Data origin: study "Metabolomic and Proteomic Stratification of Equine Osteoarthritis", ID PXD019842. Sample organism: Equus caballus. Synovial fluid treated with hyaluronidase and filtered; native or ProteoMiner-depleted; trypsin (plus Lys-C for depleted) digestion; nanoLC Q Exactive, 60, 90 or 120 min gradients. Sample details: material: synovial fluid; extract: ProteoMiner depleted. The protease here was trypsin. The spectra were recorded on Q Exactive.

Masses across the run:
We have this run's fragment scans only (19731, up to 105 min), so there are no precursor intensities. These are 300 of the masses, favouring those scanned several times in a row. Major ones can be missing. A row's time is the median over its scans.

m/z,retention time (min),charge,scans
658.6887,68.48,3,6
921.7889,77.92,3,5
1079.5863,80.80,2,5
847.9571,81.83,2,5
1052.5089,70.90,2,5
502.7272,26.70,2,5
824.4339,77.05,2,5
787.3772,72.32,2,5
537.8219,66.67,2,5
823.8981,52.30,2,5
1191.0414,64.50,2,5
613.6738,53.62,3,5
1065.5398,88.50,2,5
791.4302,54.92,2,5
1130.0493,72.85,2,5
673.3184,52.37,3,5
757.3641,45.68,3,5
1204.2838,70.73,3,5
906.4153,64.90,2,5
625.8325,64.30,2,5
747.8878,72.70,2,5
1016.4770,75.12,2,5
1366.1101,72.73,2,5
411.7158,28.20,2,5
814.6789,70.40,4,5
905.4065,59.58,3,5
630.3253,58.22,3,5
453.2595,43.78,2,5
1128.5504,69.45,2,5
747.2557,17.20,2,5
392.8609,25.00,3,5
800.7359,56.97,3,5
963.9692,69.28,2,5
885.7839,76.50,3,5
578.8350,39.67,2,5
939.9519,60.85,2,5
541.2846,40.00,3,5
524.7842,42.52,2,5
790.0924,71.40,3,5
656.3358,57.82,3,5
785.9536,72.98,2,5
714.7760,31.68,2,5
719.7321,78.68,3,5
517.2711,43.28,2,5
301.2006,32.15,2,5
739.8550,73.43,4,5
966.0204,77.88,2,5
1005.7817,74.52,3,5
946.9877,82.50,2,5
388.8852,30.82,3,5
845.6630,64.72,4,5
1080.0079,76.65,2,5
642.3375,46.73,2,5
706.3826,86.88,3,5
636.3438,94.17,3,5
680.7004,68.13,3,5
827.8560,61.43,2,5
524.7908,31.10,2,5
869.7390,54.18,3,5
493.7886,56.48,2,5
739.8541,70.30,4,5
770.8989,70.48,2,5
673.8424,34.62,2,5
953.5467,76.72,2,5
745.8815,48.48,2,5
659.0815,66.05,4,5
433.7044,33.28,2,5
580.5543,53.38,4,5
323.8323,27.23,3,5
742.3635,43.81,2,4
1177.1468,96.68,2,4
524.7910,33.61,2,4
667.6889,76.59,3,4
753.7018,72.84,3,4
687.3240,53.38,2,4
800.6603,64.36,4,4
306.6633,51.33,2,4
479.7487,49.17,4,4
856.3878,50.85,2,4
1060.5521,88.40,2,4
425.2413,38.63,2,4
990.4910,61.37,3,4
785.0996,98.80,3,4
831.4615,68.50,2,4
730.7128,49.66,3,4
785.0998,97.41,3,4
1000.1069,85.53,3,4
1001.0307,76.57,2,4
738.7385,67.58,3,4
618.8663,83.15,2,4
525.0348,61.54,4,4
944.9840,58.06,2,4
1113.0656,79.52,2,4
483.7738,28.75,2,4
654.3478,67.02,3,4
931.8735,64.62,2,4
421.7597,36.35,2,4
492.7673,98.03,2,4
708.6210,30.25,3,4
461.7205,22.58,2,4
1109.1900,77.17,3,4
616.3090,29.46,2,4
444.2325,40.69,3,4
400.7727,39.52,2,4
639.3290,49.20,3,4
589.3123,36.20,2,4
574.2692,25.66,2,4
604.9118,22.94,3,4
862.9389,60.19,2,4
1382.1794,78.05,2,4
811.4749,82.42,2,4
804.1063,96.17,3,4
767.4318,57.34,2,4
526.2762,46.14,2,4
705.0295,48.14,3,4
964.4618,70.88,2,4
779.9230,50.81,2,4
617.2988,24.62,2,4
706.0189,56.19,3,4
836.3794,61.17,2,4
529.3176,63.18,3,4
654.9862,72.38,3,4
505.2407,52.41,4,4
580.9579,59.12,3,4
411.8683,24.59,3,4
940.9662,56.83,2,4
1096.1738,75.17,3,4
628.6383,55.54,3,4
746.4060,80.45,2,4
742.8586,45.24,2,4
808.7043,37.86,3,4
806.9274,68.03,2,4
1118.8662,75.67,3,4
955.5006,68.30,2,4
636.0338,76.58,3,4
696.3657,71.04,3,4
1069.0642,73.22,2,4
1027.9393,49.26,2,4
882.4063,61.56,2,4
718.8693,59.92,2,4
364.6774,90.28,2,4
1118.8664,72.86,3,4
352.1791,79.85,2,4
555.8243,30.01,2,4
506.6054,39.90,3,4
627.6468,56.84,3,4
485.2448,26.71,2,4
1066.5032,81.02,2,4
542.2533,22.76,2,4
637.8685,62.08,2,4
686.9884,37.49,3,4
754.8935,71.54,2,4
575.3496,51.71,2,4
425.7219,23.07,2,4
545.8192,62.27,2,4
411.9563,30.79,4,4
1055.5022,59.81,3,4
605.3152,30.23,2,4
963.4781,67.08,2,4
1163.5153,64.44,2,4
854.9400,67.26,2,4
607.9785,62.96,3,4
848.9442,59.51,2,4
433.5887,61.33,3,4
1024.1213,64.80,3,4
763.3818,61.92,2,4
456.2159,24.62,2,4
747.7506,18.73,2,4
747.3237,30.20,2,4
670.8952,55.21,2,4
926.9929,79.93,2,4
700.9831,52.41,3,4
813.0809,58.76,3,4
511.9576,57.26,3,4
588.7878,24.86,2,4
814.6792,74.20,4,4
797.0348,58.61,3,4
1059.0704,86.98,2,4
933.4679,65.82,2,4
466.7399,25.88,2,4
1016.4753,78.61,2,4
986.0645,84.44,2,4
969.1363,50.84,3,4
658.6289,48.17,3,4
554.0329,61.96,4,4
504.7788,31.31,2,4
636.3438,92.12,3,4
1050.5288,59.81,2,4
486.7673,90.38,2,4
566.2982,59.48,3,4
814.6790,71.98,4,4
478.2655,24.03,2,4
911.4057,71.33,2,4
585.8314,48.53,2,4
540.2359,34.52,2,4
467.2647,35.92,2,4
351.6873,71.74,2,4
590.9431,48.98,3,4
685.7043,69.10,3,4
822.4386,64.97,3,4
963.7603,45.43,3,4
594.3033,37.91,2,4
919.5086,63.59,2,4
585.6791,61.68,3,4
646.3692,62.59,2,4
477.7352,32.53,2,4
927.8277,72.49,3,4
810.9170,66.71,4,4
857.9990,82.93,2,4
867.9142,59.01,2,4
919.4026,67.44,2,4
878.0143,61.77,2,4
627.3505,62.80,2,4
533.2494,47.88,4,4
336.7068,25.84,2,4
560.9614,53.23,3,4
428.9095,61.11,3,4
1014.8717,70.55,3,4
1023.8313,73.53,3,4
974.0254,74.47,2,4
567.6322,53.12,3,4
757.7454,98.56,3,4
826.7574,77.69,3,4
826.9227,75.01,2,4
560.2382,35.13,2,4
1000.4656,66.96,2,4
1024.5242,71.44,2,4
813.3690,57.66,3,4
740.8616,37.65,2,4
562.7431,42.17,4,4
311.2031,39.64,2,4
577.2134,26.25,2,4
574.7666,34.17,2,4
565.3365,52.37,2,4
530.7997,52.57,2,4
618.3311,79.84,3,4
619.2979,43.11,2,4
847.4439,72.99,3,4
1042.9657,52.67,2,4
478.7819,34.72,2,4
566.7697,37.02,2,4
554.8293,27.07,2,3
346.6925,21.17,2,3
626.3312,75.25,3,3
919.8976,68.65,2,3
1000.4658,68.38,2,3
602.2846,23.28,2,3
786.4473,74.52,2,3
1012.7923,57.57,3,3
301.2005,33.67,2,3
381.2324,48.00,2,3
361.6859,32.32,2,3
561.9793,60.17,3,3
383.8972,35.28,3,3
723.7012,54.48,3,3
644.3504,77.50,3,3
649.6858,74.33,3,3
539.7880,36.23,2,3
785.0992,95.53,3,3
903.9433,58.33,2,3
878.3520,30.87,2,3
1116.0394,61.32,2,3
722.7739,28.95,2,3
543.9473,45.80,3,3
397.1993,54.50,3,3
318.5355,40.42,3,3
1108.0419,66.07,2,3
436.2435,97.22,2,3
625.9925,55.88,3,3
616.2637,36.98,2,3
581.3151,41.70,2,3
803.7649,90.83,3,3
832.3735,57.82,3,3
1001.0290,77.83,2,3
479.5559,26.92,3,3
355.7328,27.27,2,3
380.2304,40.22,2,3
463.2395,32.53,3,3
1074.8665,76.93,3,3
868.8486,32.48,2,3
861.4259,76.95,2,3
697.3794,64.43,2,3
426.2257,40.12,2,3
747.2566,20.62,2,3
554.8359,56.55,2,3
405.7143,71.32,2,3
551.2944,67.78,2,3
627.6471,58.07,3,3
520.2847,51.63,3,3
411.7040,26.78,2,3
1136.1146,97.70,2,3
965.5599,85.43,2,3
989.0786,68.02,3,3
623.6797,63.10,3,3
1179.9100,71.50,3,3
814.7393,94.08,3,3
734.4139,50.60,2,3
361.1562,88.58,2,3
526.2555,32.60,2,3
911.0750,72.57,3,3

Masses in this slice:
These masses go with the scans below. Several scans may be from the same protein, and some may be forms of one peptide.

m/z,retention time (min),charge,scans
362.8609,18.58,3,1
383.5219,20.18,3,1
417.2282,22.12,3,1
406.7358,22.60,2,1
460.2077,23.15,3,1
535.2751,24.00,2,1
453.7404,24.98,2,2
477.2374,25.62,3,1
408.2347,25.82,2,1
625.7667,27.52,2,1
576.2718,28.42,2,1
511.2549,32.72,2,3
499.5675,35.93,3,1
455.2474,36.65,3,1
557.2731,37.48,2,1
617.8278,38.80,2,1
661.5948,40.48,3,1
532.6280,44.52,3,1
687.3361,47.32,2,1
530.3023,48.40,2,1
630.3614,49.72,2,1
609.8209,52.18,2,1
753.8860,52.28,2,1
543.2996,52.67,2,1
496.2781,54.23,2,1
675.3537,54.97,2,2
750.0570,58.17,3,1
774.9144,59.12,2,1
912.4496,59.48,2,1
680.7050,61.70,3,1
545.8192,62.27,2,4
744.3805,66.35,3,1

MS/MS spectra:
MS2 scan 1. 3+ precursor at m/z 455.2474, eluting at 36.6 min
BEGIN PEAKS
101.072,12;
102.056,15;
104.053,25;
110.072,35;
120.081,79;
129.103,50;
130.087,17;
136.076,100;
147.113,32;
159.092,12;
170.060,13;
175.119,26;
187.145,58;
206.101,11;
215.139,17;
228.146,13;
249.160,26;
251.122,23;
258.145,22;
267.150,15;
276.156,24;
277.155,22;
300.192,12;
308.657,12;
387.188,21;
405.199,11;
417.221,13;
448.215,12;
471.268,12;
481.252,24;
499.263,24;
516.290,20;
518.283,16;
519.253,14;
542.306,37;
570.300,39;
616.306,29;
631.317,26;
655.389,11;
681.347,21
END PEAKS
Best candidate: RAPSSALYLEEK (confident)
Source protein: Coronin (CORO7, F7ALQ9)
Interpreted peaks:
- 102.056: Imm-E
- 129.103: y1-H2O
- 130.087: y1-NH3
- 136.076: Imm-Y
- 147.113: y1
- 228.146: b2
- 258.145: y2-H2O
- 276.156: y2
- 387.188: y3-H2O
- 405.199: y3
- 471.268: b9-H2O++
- 481.252: b5-H2O
- 499.263: b5
- 518.283: y4
- 542.306: a6
- 570.300: b6
- 681.347: y5

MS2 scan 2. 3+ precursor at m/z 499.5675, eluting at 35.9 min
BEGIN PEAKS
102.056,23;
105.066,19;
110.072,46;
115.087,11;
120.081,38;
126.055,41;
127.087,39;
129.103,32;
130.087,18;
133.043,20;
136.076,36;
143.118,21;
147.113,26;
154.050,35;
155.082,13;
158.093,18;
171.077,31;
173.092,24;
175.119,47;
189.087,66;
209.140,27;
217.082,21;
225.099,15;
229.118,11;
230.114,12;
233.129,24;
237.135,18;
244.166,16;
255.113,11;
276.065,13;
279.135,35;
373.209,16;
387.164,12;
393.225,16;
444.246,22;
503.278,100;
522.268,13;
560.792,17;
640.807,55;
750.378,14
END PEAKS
Best candidate: SEC[+57.0215]DVREVEFAR (confident)
Source protein: Coronin (CORO7, F7ALQ9)
Interpreted peaks:
- 102.056: Imm-E
- 120.081: Imm-F
- 133.043: Imm-C(cam)
- 158.093: y1-NH3
- 175.119: y1
- 189.087: a2
- 217.082: b2
- 393.225: y3
- 503.278: y8++
- 522.268: y4
- 560.792: y9++
- 640.807: y10++
- 750.378: y6

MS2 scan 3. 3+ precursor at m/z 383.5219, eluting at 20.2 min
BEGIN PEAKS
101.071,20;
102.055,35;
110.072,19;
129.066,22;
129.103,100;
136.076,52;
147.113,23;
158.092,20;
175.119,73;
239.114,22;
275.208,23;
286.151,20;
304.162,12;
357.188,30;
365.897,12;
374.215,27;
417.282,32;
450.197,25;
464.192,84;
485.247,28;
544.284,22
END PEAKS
Best candidate: REAQSIC[+57.0215]ER (confident)
Source protein: AP complex subunit beta (AP1B1, A0A9L0TQP3)
Interpreted peaks:
- 101.071: Imm-Q
- 102.055: Imm-E
- 158.092: y1-NH3
- 175.119: y1
- 286.151: b2
- 304.162: y2
- 357.188: b3
- 464.192: y3
- 485.247: b4

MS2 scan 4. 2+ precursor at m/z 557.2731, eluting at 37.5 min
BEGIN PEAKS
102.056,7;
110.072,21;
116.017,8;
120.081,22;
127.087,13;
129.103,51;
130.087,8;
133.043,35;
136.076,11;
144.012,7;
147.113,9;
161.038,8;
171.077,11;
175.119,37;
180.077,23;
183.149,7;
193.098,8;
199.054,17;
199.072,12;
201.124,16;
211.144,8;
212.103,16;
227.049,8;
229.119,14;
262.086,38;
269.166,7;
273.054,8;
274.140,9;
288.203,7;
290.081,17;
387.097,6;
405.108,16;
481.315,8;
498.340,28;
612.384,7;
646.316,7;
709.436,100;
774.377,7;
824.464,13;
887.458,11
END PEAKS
Best candidate: C[+57.0215]EDPNPLIR (confident)
Source protein: AP complex subunit beta (AP1B1, A0A9L0TQP3)
Interpreted peaks:
- 102.056: Imm-E
- 133.043: a1
- 175.119: y1
- 183.149: internal-PL-CO
- 211.144: internal-PL
- 212.103: internal-PN
- 262.086: a2
- 288.203: y2
- 290.081: b2
- 387.097: b3-H2O
- 405.108: b3
- 481.315: y4-NH3
- 498.340: y4
- 612.384: y5
- 709.436: y6
- 824.464: y7

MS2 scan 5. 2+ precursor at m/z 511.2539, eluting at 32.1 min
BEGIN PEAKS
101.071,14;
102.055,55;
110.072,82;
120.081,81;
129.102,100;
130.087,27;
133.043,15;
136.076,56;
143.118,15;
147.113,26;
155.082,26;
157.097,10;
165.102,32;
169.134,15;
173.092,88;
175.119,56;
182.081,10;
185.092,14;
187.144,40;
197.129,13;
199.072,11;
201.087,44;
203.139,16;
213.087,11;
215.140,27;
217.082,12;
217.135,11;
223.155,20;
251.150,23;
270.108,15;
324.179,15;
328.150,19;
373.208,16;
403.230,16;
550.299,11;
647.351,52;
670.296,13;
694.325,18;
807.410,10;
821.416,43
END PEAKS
Best candidate: AESSPFVER (confident)
Source protein: Endoplasmin (HSP90B1, A0A9L0T291)
Interpreted peaks:
- 102.055: Imm-E
- 120.081: Imm-F
- 173.092: a2
- 175.119: y1
- 201.087: b2
- 270.108: b3-H2O
- 324.179: y5++
- 403.230: y3
- 550.299: y4
- 647.351: y5
- 821.416: y7

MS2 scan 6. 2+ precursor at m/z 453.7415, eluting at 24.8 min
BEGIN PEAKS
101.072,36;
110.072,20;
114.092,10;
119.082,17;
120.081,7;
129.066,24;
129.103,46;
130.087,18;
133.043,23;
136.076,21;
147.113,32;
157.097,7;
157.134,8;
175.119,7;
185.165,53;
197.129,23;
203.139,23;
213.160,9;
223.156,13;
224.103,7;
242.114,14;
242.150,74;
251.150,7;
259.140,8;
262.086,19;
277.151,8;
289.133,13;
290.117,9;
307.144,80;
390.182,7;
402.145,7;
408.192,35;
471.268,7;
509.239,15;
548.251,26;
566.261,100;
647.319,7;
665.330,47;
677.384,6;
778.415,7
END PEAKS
Best candidate: GALVGTTC[+57.0215]K (confident)
Source protein: Coronin (CORO7, F7ALQ9)
Interpreted peaks:
- 101.072: a2
- 129.066: b2
- 129.103: y1-H2O
- 130.087: y1-NH3
- 133.043: Imm-C(cam)
- 147.113: y1
- 157.097: internal-VG
- 185.165: internal-LV-CO
- 213.160: internal-LV
- 242.150: b3
- 262.086: internal-TC[+57.0215]
- 289.133: y2-H2O
- 290.117: y2-NH3
- 307.144: y2
- 390.182: y3-H2O
- 408.192: y3
- 509.239: y4
- 548.251: y5-H2O
- 566.261: y5
- 647.319: y6-H2O
- 665.330: y6
- 778.415: y7

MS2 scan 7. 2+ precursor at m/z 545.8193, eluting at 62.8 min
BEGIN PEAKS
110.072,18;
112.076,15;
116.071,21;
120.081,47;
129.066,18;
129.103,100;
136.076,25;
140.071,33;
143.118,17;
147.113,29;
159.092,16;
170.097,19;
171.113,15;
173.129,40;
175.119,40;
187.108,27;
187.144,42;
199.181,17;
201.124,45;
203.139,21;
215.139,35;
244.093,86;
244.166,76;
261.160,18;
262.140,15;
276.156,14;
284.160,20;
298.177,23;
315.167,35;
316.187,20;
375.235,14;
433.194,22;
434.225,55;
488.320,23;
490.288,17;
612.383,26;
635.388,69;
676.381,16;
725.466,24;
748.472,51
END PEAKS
Best candidate: AGDVIFLLSR (confident)
Source protein: Neutrophil cytosol factor 4 (NCF4, A0A3Q2HP23)
Interpreted peaks:
- 120.081: Imm-F
- 129.066: b2
- 175.119: y1
- 244.093: b3
- 375.235: y3
- 488.320: y4
- 635.388: y5
- 748.472: y6

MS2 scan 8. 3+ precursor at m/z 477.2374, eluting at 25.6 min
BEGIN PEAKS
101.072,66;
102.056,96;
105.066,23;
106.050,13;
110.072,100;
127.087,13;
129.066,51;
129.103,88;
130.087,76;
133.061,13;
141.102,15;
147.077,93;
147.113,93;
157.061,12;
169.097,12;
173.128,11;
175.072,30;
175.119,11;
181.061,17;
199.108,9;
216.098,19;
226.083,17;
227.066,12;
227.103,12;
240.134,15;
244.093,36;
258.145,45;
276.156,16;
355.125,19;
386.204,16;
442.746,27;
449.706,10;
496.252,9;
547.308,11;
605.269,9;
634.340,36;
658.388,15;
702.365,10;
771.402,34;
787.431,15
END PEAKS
Best candidate: SSQDQLHSASLEK (confident)
Source protein: Amyloid beta A4 precursor protein-binding family B member 1-interacting protein (APBB1IP, F6WE40)
Interpreted peaks:
- 101.072: Imm-Q
- 102.056: Imm-E
- 110.072: Imm-H
- 129.103: y1-H2O
- 130.087: y1-NH3
- 147.077: a2
- 147.113: y1
- 157.061: b2-H2O
- 175.072: b2
- 216.098: internal-SQ
- 244.093: internal-QD
- 258.145: y2-H2O
- 276.156: y2
- 386.204: y7++
- 442.746: y8++
- 547.308: y5
- 634.340: y6
- 771.402: y7

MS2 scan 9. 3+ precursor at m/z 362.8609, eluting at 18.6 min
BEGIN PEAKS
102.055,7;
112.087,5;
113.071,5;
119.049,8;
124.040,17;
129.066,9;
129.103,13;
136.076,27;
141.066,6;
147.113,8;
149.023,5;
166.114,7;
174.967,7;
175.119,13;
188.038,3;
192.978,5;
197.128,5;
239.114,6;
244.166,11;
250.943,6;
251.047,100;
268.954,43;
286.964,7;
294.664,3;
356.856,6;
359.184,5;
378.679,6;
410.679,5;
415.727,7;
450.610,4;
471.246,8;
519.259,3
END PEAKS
Best candidate: QQLEQERR (probable)
Source protein: Drebrin-like protein (DBNL, A0A5F5PJ10)
Interpreted peaks:
- 102.055: Imm-E
- 112.087: Imm-R-NH3
- 166.114: y2++
- 175.119: y1
- 239.114: b2-H2O
- 294.664: y4++
- 356.856: precursor-H2O+++
- 359.184: y5++
- 415.727: y6++
- 471.246: y7-NH3++

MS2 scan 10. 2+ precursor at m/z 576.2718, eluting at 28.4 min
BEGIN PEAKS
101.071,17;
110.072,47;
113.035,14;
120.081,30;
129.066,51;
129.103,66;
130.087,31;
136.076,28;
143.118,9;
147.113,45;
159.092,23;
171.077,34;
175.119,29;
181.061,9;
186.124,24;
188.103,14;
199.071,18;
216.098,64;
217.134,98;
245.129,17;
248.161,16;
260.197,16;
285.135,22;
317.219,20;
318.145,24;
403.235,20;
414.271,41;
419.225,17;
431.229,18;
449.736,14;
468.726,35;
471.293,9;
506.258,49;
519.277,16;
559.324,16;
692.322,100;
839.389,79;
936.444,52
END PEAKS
Best candidate: TNPFGESGGGTK (confident)
Source protein: DCC-interacting protein 13-alpha (APPL1, F6PPE5)
Interpreted peaks:
- 120.081: Imm-F
- 129.103: y1-H2O
- 130.087: y1-NH3
- 147.113: y1
- 188.103: a2
- 199.071: b2-NH3
- 216.098: b2
- 217.134: internal-PF-CO
- 245.129: internal-PF
- 248.161: y2
- 419.225: y5
- 468.726: y10++
- 506.258: y6
- 692.322: y8
- 839.389: y9
- 936.444: y10

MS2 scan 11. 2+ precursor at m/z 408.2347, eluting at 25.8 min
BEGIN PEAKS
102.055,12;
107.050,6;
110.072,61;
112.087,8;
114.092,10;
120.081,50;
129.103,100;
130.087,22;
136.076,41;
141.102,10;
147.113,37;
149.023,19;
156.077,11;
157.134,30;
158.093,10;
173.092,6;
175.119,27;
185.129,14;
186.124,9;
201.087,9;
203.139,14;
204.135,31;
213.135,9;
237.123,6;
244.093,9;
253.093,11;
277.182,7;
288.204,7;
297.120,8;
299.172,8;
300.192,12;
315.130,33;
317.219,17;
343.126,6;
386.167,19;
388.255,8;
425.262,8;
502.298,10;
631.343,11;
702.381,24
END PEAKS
Best candidate: IAENALGK (confident)
Source protein: Heterogeneous nuclear ribonucleoprotein H3 (HNRNPH3, F7BZZ0)
Interpreted peaks:
- 102.055: Imm-E
- 129.103: y1-H2O
- 130.087: y1-NH3
- 147.113: y1
- 157.134: a2
- 185.129: b2
- 186.124: y2-H2O
- 204.135: y2
- 297.120: internal-AEN-H2O
- 299.172: internal-NAL
- 300.192: y3-NH3
- 315.130: internal-AEN
- 317.219: y3
- 386.167: internal-AENA
- 388.255: y4
- 502.298: y5
- 631.343: y6
- 702.381: y7

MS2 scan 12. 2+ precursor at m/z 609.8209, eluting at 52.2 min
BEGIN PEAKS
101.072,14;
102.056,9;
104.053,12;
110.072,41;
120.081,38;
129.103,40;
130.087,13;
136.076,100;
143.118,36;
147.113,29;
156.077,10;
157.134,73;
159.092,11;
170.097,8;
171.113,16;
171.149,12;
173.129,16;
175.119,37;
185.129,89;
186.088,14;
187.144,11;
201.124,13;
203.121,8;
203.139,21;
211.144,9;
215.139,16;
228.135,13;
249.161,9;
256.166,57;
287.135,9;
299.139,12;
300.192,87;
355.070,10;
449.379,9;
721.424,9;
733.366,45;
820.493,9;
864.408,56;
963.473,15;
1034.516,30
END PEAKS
Best candidate: ALAVMGC[+57.0215]EVLR (confident)
Source protein: Coronin (CORO7, F7ALQ9)
Interpreted peaks:
- 102.056: Imm-E
- 104.053: Imm-M
- 157.134: a2
- 175.119: y1
- 185.129: b2
- 256.166: b3
- 733.366: y6
- 864.408: y7
- 963.473: y8
- 1034.516: y9

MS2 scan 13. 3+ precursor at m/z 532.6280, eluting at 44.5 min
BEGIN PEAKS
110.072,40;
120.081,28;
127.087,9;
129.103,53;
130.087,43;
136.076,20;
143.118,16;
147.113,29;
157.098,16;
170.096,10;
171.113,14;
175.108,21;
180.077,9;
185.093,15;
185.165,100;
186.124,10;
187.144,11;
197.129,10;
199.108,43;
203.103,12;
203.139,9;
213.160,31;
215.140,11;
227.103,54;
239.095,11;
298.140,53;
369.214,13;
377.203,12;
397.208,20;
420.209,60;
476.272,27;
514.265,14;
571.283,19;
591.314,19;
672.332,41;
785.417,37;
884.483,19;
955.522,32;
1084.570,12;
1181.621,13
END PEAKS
Best candidate: VLTTPEAVLTGHTEK (confident)
Source protein: Coronin (CORO7, F7ALQ9)
Interpreted peaks:
- 110.072: Imm-H
- 129.103: y1-H2O
- 130.087: y1-NH3
- 143.118: internal-AV-CO
- 147.113: y1
- 171.113: internal-AV
- 175.108: internal-TT-CO
- 185.093: internal-TT-H2O
- 185.165: a2
- 187.144: internal-LT-CO
- 197.129: internal-LT-H2O
- 199.108: internal-TP
- 203.103: internal-TT
- 213.160: b2
- 215.140: internal-LT
- 227.103: internal-PE
- 298.140: internal-PEA
- 377.203: y3
- 397.208: internal-PEAV
- 514.265: y4
- 571.283: y5
- 591.314: y11++
- 672.332: y6
- 785.417: y7
- 884.483: y8
- 955.522: y9
- 1084.570: y10
- 1181.621: y11

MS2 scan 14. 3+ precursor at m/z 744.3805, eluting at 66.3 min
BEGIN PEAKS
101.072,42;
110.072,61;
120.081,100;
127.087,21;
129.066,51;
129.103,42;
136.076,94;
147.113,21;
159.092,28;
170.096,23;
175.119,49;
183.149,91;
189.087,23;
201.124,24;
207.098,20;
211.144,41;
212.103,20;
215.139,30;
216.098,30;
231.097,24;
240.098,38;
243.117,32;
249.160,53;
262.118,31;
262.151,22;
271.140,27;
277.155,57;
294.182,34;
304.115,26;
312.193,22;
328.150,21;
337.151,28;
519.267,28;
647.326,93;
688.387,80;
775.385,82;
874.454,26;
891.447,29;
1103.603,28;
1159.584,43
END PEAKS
Best candidate: [-17.0265]-QQPLTELAAHGDLVQGAAWSR (confident)
Source protein: Coronin (CORO7, F7ALQ9)
Interpreted peaks:
- 101.072: Imm-Q
- 110.072: Imm-H
- 159.092: Imm-W
- 175.119: y1
- 212.103: a2
- 240.098: b2
- 262.151: y2
- 294.182: internal-PLT-H2O
- 312.193: internal-PLT
- 337.151: b3
- 519.267: y4
- 647.326: y6
- 775.385: y7
- 874.454: y8
- 891.447: y17++
- 1159.584: y11

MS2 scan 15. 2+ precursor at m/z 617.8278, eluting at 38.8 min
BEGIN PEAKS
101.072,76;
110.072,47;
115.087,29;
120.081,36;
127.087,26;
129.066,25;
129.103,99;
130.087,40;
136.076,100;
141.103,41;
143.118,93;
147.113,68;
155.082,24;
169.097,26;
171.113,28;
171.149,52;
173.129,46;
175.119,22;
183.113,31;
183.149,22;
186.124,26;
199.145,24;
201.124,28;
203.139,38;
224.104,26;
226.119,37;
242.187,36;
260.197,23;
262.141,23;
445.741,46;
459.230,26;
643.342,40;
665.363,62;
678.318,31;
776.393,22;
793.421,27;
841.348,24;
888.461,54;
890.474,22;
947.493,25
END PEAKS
Best candidate: LSSGPQSGNFLK (confident)
Source protein: Caspase-1 (CASP1, Q9TV13)
Interpreted peaks:
- 101.072: Imm-Q
- 120.081: Imm-F
- 129.103: y1-H2O
- 130.087: y1-NH3
- 147.113: y1
- 173.129: a2
- 183.113: b2-H2O
- 201.124: b2
- 242.187: y2-H2O
- 260.197: y2
- 445.741: y8++
- 665.363: y6
- 776.393: y7-NH3
- 793.421: y7
- 890.474: y8
- 947.493: y9

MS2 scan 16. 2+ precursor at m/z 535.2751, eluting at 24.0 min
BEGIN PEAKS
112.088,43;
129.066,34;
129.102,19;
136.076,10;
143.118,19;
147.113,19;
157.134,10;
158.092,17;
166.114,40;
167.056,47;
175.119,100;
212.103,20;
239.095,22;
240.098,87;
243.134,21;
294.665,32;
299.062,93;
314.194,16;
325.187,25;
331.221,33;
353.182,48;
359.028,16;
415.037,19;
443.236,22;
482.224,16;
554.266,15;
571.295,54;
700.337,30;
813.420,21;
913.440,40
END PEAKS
Best candidate: [-17.0265]-QQLEQERR (confident)
Source protein: Drebrin-like protein (DBNL, A0A5F5PJ10)
Interpreted peaks:
- 112.088: Imm-R-NH3
- 158.092: y1-NH3
- 175.119: y1
- 212.103: a2
- 240.098: b2
- 243.134: internal-LE
- 294.665: y4++
- 314.194: y2-NH3
- 325.187: a3
- 331.221: y2
- 353.182: b3
- 443.236: y3-NH3
- 482.224: b4
- 571.295: y4-NH3
- 700.337: y5-NH3
- 813.420: y6-NH3

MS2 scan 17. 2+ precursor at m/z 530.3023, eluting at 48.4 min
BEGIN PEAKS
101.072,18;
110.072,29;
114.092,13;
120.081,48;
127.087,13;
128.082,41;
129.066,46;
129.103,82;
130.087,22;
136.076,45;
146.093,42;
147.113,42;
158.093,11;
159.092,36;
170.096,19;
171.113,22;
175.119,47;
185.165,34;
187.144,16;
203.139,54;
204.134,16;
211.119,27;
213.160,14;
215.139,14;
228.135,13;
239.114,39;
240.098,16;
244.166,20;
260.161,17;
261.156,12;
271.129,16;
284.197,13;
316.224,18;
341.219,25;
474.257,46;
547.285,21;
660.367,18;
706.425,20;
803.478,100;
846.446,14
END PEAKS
Best candidate: QQPGTFLLR (likely)
Source protein: Signal transducer and activator of transcription (STAT1, A0A9L0RQS9), if the peptide is right
Interpreted peaks:
- 101.072: a1
- 120.081: Imm-F
- 158.093: y1-NH3
- 175.119: y1
- 239.114: b2-H2O
- 240.098: b2-NH3
- 706.425: y6
- 803.478: y7

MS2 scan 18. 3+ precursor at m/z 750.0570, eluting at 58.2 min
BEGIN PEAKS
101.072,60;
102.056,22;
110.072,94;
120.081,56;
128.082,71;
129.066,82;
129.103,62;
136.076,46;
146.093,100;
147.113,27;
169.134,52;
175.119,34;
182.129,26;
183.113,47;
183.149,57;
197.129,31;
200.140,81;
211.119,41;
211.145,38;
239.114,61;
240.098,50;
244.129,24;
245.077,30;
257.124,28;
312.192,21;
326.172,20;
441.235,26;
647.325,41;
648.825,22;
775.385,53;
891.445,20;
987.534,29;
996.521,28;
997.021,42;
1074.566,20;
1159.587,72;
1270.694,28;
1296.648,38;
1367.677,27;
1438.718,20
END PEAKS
Against scan 14, the neutral mass is about 17.03 Da heavier. The peaks in common include that scan's y1, y6, y7, y11 and y17++. Shifted by that mass: that scan's b2 to 257.124.
Best candidate: QQPLTELAAHGDLVQGAAWSR (confident)
Source protein: Coronin (CORO7, F7ALQ9)
Interpreted peaks:
- 101.072: a1
- 102.056: Imm-E
- 110.072: Imm-H
- 175.119: y1
- 239.114: b2-H2O
- 240.098: b2-NH3
- 257.124: b2
- 312.192: internal-PLT
- 441.235: internal-PLTE
- 647.325: y6
- 648.825: y12++
- 775.385: y7
- 891.445: y17++
- 987.534: y9
- 996.521: y19++
- 997.021: y19++ M+1
- 1159.587: y11
- 1296.648: y12
- 1367.677: y13
- 1438.718: y14

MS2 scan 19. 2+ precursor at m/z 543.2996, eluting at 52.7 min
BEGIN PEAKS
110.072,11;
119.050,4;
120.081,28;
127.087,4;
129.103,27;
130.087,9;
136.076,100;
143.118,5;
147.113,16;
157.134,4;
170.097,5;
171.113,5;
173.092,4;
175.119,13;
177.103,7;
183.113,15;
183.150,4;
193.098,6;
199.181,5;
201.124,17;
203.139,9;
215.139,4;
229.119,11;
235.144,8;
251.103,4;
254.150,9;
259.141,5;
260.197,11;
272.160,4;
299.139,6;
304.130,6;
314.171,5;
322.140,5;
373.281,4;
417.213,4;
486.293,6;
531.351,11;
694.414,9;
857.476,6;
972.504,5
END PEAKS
Best candidate: LDYYGTLLK (confident)
Source protein: AP complex subunit beta (AP1B1, A0A9L0TQP3)
Interpreted peaks:
- 129.103: y1-H2O
- 130.087: y1-NH3
- 136.076: Imm-Y
- 147.113: y1
- 201.124: a2
- 215.139: internal-TL
- 229.119: b2
- 254.150: internal-GTL-H2O
- 260.197: y2
- 272.160: internal-GTL
- 304.130: internal-YGT-H2O
- 322.140: internal-YGT
- 373.281: y3
- 531.351: y5
- 694.414: y6
- 857.476: y7
- 972.504: y8

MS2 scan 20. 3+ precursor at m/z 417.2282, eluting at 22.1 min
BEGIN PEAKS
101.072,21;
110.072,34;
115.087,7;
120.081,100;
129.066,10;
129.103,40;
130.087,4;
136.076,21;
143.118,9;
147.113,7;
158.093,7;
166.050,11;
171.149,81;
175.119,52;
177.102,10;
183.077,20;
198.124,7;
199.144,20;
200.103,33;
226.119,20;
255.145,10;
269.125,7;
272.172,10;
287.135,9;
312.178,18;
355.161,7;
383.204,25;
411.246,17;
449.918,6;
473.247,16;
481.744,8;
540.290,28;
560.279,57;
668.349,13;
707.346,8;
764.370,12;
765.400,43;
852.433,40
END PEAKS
Best candidate: VVAQSPQEVHR (confident)
Source protein: Ubiquitin-like modifier-activating enzyme 7 (UBA7, F7CFS8)
Interpreted peaks:
- 101.072: Imm-Q
- 110.072: Imm-H
- 158.093: y1-NH3
- 171.149: a2
- 175.119: y1
- 198.124: internal-PQ-CO
- 199.144: b2
- 200.103: internal-AQ
- 226.119: internal-PQ
- 269.125: internal-AQS-H2O
- 287.135: internal-AQS
- 312.178: y2
- 355.161: internal-PQE
- 383.204: y6++
- 411.246: y3
- 481.744: y8-H2O++
- 540.290: y4
- 668.349: y5
- 765.400: y6
- 852.433: y7
Apparently also in the isolation window: AGFSSNPR (2+), giving b2 129.066, y2 272.172, y4 473.247, y5 560.279, y6 707.346, y7 764.370

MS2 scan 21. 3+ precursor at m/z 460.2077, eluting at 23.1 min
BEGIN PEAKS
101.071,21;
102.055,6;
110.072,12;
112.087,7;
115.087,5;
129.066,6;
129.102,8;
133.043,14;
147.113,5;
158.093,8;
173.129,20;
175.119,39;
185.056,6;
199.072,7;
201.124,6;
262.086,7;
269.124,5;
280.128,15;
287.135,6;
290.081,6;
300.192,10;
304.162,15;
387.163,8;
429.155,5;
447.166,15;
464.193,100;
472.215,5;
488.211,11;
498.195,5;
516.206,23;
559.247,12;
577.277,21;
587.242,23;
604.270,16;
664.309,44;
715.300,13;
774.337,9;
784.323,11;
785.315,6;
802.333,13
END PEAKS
Relative to scan 3, this peptide measures about 230.06 Da heavier. Shared peaks include scan 3's y1, y2 and y3. Shifted by that mass: scan 3's b2 to 516.206 (b4 here), b3 to 587.242 (b5 here), b4 to 715.300 (b6 here).
Best candidate: DDREAQSIC[+57.0215]ER (confident)
Source protein: AP complex subunit beta (AP1B1, A0A9L0TQP3)
Interpreted peaks:
- 101.071: Imm-Q
- 102.055: Imm-E
- 112.087: Imm-R-NH3
- 133.043: Imm-C(cam)
- 158.093: y1-NH3
- 173.129: internal-SI-CO
- 175.119: y1
- 201.124: internal-SI
- 262.086: internal-C[+57.0215]E-CO
- 287.135: y2-NH3
- 290.081: internal-C[+57.0215]E
- 304.162: y2
- 387.163: b3
- 447.166: y3-NH3
- 464.193: y3
- 472.215: internal-DREA
- 488.211: y8-NH3++
- 498.195: b4-H2O
- 516.206: b4
- 559.247: a5
- 577.277: y4
- 587.242: b5
- 664.309: y5
- 715.300: b6
- 774.337: a7
- 784.323: b7-H2O
- 802.333: b7

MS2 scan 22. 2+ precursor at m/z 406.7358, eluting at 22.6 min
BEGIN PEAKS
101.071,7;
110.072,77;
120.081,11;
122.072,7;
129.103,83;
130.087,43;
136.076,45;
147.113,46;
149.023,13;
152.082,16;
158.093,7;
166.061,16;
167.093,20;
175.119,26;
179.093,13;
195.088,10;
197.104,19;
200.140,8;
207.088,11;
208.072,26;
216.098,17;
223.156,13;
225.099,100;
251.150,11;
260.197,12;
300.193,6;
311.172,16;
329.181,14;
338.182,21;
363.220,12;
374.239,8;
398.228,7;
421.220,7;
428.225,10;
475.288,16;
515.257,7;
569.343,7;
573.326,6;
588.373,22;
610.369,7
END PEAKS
Best candidate: SHITNLK (confident)
Source protein: Coronin (CORO7, F7ALQ9)
Interpreted peaks:
- 110.072: Imm-H
- 129.103: y1-H2O
- 130.087: y1-NH3
- 147.113: y1
- 197.104: a2
- 207.088: b2-H2O
- 216.098: internal-TN
- 223.156: internal-HI-CO
- 225.099: b2
- 251.150: internal-HI
- 260.197: y2
- 311.172: internal-ITN-H2O
- 329.181: internal-ITN
- 338.182: b3
- 363.220: y6++
- 374.239: y3
- 421.220: b4-H2O
- 475.288: y4
- 588.373: y5

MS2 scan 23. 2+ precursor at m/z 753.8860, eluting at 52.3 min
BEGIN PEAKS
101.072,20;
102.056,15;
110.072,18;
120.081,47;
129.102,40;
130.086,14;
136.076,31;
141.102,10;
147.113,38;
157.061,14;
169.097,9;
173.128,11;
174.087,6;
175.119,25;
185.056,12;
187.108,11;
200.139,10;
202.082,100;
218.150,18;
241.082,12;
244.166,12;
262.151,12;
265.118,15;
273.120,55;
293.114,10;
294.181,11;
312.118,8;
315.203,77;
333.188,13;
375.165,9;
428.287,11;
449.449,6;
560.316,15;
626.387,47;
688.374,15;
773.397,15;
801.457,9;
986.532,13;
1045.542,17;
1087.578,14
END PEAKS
Best candidate: SNAFTC[+57.0215]SLPTLPAK (confident)
Source protein: Neutrophil cytosol factor 4 (NCF4, A0A3Q2HP23)
Interpreted peaks:
- 120.081: Imm-F
- 129.102: y1-H2O
- 130.086: y1-NH3
- 141.102: internal-PA-CO
- 147.113: y1
- 169.097: internal-PA
- 174.087: a2
- 185.056: b2-NH3
- 200.139: y2-H2O
- 202.082: b2
- 218.150: y2
- 273.120: b3
- 315.203: y3
- 428.287: y4
- 626.387: y6
- 986.532: y9
- 1087.578: y10

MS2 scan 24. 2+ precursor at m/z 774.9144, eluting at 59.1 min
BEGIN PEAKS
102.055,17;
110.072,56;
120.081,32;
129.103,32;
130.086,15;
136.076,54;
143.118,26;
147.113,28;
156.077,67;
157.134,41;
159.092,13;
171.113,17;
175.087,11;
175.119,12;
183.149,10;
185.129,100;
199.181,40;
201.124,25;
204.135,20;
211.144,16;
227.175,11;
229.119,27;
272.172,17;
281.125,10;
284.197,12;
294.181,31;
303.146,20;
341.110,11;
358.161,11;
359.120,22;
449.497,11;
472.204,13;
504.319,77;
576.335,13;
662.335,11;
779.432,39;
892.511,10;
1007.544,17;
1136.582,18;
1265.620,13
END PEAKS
Best candidate: IAVEEDLSSTPLFK (confident)
Source protein: Neutrophil cytosol factor 4 (NCF4, A0A3Q2HP23)
Interpreted peaks:
- 102.055: Imm-E
- 120.081: Imm-F
- 129.103: y1-H2O
- 130.086: y1-NH3
- 143.118: internal-AV-CO
- 147.113: y1
- 157.134: a2
- 171.113: internal-AV
- 183.149: internal-PL-CO
- 185.129: b2
- 201.124: internal-LS
- 211.144: internal-PL
- 229.119: internal-VE
- 284.197: b3
- 294.181: y2
- 358.161: internal-VEE
- 504.319: y4
- 779.432: y7
- 892.511: y8
- 1007.544: y9
- 1136.582: y10
- 1265.620: y11

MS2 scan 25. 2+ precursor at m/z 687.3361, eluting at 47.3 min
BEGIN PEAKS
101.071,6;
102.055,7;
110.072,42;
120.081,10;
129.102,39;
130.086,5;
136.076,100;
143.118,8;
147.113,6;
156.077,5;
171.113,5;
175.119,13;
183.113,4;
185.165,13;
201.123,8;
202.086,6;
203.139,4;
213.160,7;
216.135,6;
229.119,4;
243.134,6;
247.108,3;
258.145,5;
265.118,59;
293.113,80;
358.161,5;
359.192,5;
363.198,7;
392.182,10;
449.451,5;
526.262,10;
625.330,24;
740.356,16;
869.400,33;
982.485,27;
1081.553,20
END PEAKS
Best candidate: YEVIEDVYTSR (confident)
Source protein: DCC-interacting protein 13-alpha (APPL1, F6PPE5)
Interpreted peaks:
- 102.055: Imm-E
- 136.076: Imm-Y
- 175.119: y1
- 185.165: internal-VI-CO
- 201.123: internal-EV-CO
- 213.160: internal-VI
- 229.119: internal-EV
- 243.134: internal-IE
- 265.118: a2
- 293.113: b2
- 358.161: internal-IED
- 363.198: y3
- 392.182: b3
- 526.262: y4
- 625.330: y5
- 740.356: y6
- 869.400: y7
- 982.485: y8
- 1081.553: y9

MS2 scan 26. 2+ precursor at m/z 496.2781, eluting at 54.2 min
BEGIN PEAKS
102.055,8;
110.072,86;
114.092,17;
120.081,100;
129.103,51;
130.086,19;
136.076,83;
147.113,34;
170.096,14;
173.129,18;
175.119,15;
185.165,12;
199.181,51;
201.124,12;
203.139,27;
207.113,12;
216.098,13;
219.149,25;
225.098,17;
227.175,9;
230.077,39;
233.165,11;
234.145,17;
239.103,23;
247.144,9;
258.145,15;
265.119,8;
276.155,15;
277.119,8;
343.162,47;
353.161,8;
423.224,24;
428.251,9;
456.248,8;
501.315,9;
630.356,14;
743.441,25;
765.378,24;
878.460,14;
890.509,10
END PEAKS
Best candidate: ILDNLFEK (confident)
Source protein: Amyloid beta A4 precursor protein-binding family B member 1-interacting protein (APBB1IP, F6WE40)
Interpreted peaks:
- 102.055: Imm-E
- 120.081: Imm-F
- 129.103: y1-H2O
- 130.086: y1-NH3
- 147.113: y1
- 199.181: a2
- 227.175: b2
- 258.145: y2-H2O
- 276.155: y2
- 343.162: internal-LDN
- 423.224: y3
- 428.251: a4
- 456.248: b4
- 765.378: y6
- 878.460: y7

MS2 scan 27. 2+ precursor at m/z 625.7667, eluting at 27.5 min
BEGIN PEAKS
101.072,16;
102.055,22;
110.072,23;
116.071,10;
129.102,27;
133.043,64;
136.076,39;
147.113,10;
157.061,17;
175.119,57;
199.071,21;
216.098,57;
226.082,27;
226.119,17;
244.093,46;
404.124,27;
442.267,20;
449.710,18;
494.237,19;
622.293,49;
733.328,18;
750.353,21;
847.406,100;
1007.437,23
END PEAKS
Best candidate: NEC[+57.0215]PQGAGFDR (confident)
Source protein: Neutrophil cytosol factor 4 (NCF4, A0A3Q2HP23)
Interpreted peaks:
- 101.072: Imm-Q
- 102.055: Imm-E
- 133.043: Imm-C(cam)
- 175.119: y1
- 216.098: a2
- 226.082: b2-H2O
- 226.119: internal-PQ
- 244.093: b2
- 404.124: b3
- 494.237: y4
- 622.293: y6
- 733.328: y7-NH3
- 750.353: y7
- 847.406: y8
- 1007.437: y9

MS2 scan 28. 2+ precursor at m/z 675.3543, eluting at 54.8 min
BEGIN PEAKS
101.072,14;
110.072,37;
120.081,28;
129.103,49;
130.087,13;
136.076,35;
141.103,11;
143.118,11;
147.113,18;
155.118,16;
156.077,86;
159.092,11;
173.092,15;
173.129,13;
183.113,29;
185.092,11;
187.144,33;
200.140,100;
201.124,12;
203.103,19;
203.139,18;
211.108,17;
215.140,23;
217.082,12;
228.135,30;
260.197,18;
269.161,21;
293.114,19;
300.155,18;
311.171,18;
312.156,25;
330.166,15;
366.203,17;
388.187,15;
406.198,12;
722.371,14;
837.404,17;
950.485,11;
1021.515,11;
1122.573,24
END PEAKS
Best candidate: NLTALDMTTELK (confident)
Source protein: Caspase-1 (CASP1, Q9TV13)
Interpreted peaks:
- 129.103: y1-H2O
- 130.087: y1-NH3
- 147.113: y1
- 200.140: a2
- 211.108: b2-NH3
- 228.135: b2
- 260.197: y2
- 300.155: internal-ALD
- 311.171: b3-H2O
- 312.156: b3-NH3
- 722.371: y6
- 837.404: y7
- 950.485: y8
- 1122.573: y10

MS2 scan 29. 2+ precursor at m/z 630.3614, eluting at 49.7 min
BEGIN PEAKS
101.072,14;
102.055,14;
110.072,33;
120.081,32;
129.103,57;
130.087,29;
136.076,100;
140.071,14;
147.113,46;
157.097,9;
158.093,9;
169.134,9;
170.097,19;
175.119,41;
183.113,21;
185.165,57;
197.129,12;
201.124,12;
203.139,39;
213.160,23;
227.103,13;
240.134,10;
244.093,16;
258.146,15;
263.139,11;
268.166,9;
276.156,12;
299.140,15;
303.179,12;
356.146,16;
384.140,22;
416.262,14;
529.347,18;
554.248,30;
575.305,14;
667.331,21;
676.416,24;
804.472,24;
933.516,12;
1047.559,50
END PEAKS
Best candidate: IVNEQFLLQR (confident)
Source protein: Very long-chain specific acyl-CoA dehydrogenase, mitochondrial (ACADVL, A0A3Q2H2J1)
Interpreted peaks:
- 101.072: Imm-Q
- 102.055: Imm-E
- 120.081: Imm-F
- 158.093: y1-NH3
- 175.119: y1
- 185.165: a2
- 213.160: b2
- 303.179: y2
- 416.262: y3
- 529.347: y4
- 676.416: y5
- 804.472: y6
- 933.516: y7
- 1047.559: y8

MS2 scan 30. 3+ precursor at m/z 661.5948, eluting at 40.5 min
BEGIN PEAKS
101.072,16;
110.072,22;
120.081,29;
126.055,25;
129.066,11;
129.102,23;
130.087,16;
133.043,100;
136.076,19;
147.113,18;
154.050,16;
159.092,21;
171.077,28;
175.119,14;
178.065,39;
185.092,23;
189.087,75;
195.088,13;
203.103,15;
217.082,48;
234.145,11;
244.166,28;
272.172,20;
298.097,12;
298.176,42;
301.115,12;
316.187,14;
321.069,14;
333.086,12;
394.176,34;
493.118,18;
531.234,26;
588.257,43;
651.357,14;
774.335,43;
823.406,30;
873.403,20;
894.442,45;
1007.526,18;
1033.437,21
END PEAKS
Best candidate: SEC[+57.0215]C[+57.0215]GDQLC[+57.0215]VWGHC[+57.0215]SK (confident)
Source protein: Dickkopf-related protein 3 (DKK3, F6WE78)
Interpreted peaks:
- 101.072: Imm-Q
- 110.072: Imm-H
- 129.102: y1-H2O
- 130.087: y1-NH3
- 133.043: Imm-C(cam)
- 147.113: y1
- 159.092: Imm-W
- 189.087: a2
- 217.082: b2
- 234.145: y2
- 301.115: internal-GDQ
- 333.086: internal-C[+57.0215]GD
- 394.176: y3
- 493.118: internal-C[+57.0215]C[+57.0215]GD
- 531.234: y4
- 588.257: y5
- 774.335: y6
- 873.403: y7
- 1033.437: y8

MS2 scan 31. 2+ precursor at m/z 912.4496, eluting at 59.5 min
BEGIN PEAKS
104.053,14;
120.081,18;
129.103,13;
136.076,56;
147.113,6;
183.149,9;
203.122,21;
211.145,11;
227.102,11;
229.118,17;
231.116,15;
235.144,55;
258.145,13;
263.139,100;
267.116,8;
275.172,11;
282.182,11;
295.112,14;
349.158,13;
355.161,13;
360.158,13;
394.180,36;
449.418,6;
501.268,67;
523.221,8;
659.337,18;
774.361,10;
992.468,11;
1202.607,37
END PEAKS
Best candidate: VYMVEPLAFDGTPEQK (confident)
Source protein: Beta-hexosaminidase (HEXA, A0A5F5PPC4)
Interpreted peaks:
- 104.053: Imm-M
- 120.081: Imm-F
- 129.103: y1-H2O
- 136.076: Imm-Y
- 147.113: y1
- 183.149: internal-PL-CO
- 203.122: internal-MV-CO
- 211.145: internal-PL
- 227.102: internal-EP
- 229.118: internal-VE
- 231.116: internal-MV
- 235.144: a2
- 258.145: y2-NH3
- 263.139: b2
- 267.116: internal-YM-CO
- 275.172: y2
- 282.182: internal-PLA
- 295.112: internal-YM
- 355.161: internal-PEQ
- 360.158: internal-MVE
- 394.180: b3
- 501.268: y4
- 523.221: internal-YMVE
- 659.337: y6
- 774.361: y7
- 992.468: y9
- 1202.607: y11

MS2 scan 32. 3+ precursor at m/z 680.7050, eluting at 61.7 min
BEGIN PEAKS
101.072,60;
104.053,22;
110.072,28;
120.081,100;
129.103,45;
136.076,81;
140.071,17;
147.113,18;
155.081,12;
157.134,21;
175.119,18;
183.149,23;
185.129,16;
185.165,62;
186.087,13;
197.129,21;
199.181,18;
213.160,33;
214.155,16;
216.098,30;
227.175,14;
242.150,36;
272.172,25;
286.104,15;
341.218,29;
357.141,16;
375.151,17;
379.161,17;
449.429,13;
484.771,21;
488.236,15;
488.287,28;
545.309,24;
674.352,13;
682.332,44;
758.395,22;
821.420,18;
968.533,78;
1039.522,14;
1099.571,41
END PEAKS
Best candidate: VLQLSDTAIMPISYHVPR (probable)
Source protein: Coronin (CORO7, F7ALQ9)
Interpreted peaks:
- 101.072: Imm-Q
- 104.053: Imm-M
- 110.072: Imm-H
- 136.076: Imm-Y
- 175.119: y1
- 185.165: a2
- 213.160: b2
- 272.172: y2
- 341.218: b3
- 375.151: internal-SDTA
- 484.771: y8++
- 758.395: y6
- 968.533: y8
- 1099.571: y9

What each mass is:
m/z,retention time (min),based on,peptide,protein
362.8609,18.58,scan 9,QQLEQERR,DBNL
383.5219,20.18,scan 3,REAQSIC[+57.0215]ER,AP1B1
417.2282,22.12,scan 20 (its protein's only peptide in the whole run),VVAQSPQEVHR,UBA7 (rests on one peptide)
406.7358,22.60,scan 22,SHITNLK,CORO7
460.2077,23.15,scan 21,DDREAQSIC[+57.0215]ER,AP1B1
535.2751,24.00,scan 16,[-17.0265]-QQLEQERR,DBNL
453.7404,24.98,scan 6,GALVGTTC[+57.0215]K,CORO7
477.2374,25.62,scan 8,SSQDQLHSASLEK,APBB1IP
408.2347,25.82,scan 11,IAENALGK,HNRNPH3
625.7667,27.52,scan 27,NEC[+57.0215]PQGAGFDR,NCF4
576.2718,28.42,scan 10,TNPFGESGGGTK,APPL1
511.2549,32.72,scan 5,AESSPFVER,HSP90B1
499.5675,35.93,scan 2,SEC[+57.0215]DVREVEFAR,CORO7
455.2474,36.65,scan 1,RAPSSALYLEEK,CORO7
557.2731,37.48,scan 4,C[+57.0215]EDPNPLIR,AP1B1
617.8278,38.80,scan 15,LSSGPQSGNFLK,CASP1
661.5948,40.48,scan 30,SEC[+57.0215]C[+57.0215]GDQLC[+57.0215]VWGHC[+57.0215]SK,DKK3
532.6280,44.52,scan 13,VLTTPEAVLTGHTEK,CORO7
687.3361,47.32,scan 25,YEVIEDVYTSR,APPL1
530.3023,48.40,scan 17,QQPGTFLLR (uncertain),"STAT1, if the peptide is right"
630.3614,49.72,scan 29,IVNEQFLLQR,ACADVL
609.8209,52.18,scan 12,ALAVMGC[+57.0215]EVLR,CORO7
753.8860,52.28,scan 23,SNAFTC[+57.0215]SLPTLPAK,NCF4
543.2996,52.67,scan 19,LDYYGTLLK,AP1B1
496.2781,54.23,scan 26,ILDNLFEK,APBB1IP
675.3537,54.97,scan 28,NLTALDMTTELK,CASP1
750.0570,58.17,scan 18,QQPLTELAAHGDLVQGAAWSR,CORO7
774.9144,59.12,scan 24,IAVEEDLSSTPLFK,NCF4
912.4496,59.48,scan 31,VYMVEPLAFDGTPEQK,HEXA
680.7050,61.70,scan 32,VLQLSDTAIMPISYHVPR,CORO7
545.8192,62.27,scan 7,AGDVIFLLSR,NCF4
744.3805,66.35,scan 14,[-17.0265]-QQPLTELAAHGDLVQGAAWSR,CORO7

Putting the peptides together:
- Scans 1, 2, 6, 12, 13, 14, 18, 22 and 32: 8 peptides of Coronin (CORO7, F7ALQ9). These scans cover residues 158-178, 180-188, 319-347, 483-489, 580-594, 786-797 and 959-970 of its 1008 residues.
- Scans 3, 4, 19 and 21: 4 peptides of AP complex subunit beta (AP1B1, A0A9L0TQP3). These scans cover residues 95-103, 233-243 and 274-282 of its 942 residues.
- Scans 7, 23, 24 and 27: 4 peptides of Neutrophil cytosol factor 4 (NCF4, A0A3Q2HP23). These scans cover residues 156-169, 236-246, 270-279 and 332-345 of its 416 residues.
- Scans 8 and 26: 2 peptides of Amyloid beta A4 precursor protein-binding family B member 1-interacting protein (APBB1IP, F6WE40). These scans cover residues 235-247 and 349-356 of its 801 residues.
- Scans 10 and 25: 2 peptides of DCC-interacting protein 13-alpha (APPL1, F6PPE5). These scans cover residues 161-171 and 500-511 of its 730 residues.
- Scans 15 and 28: 2 peptides of Caspase-1 (CASP1, Q9TV13). These scans cover residues 89-100 and 206-217 of its 405 residues.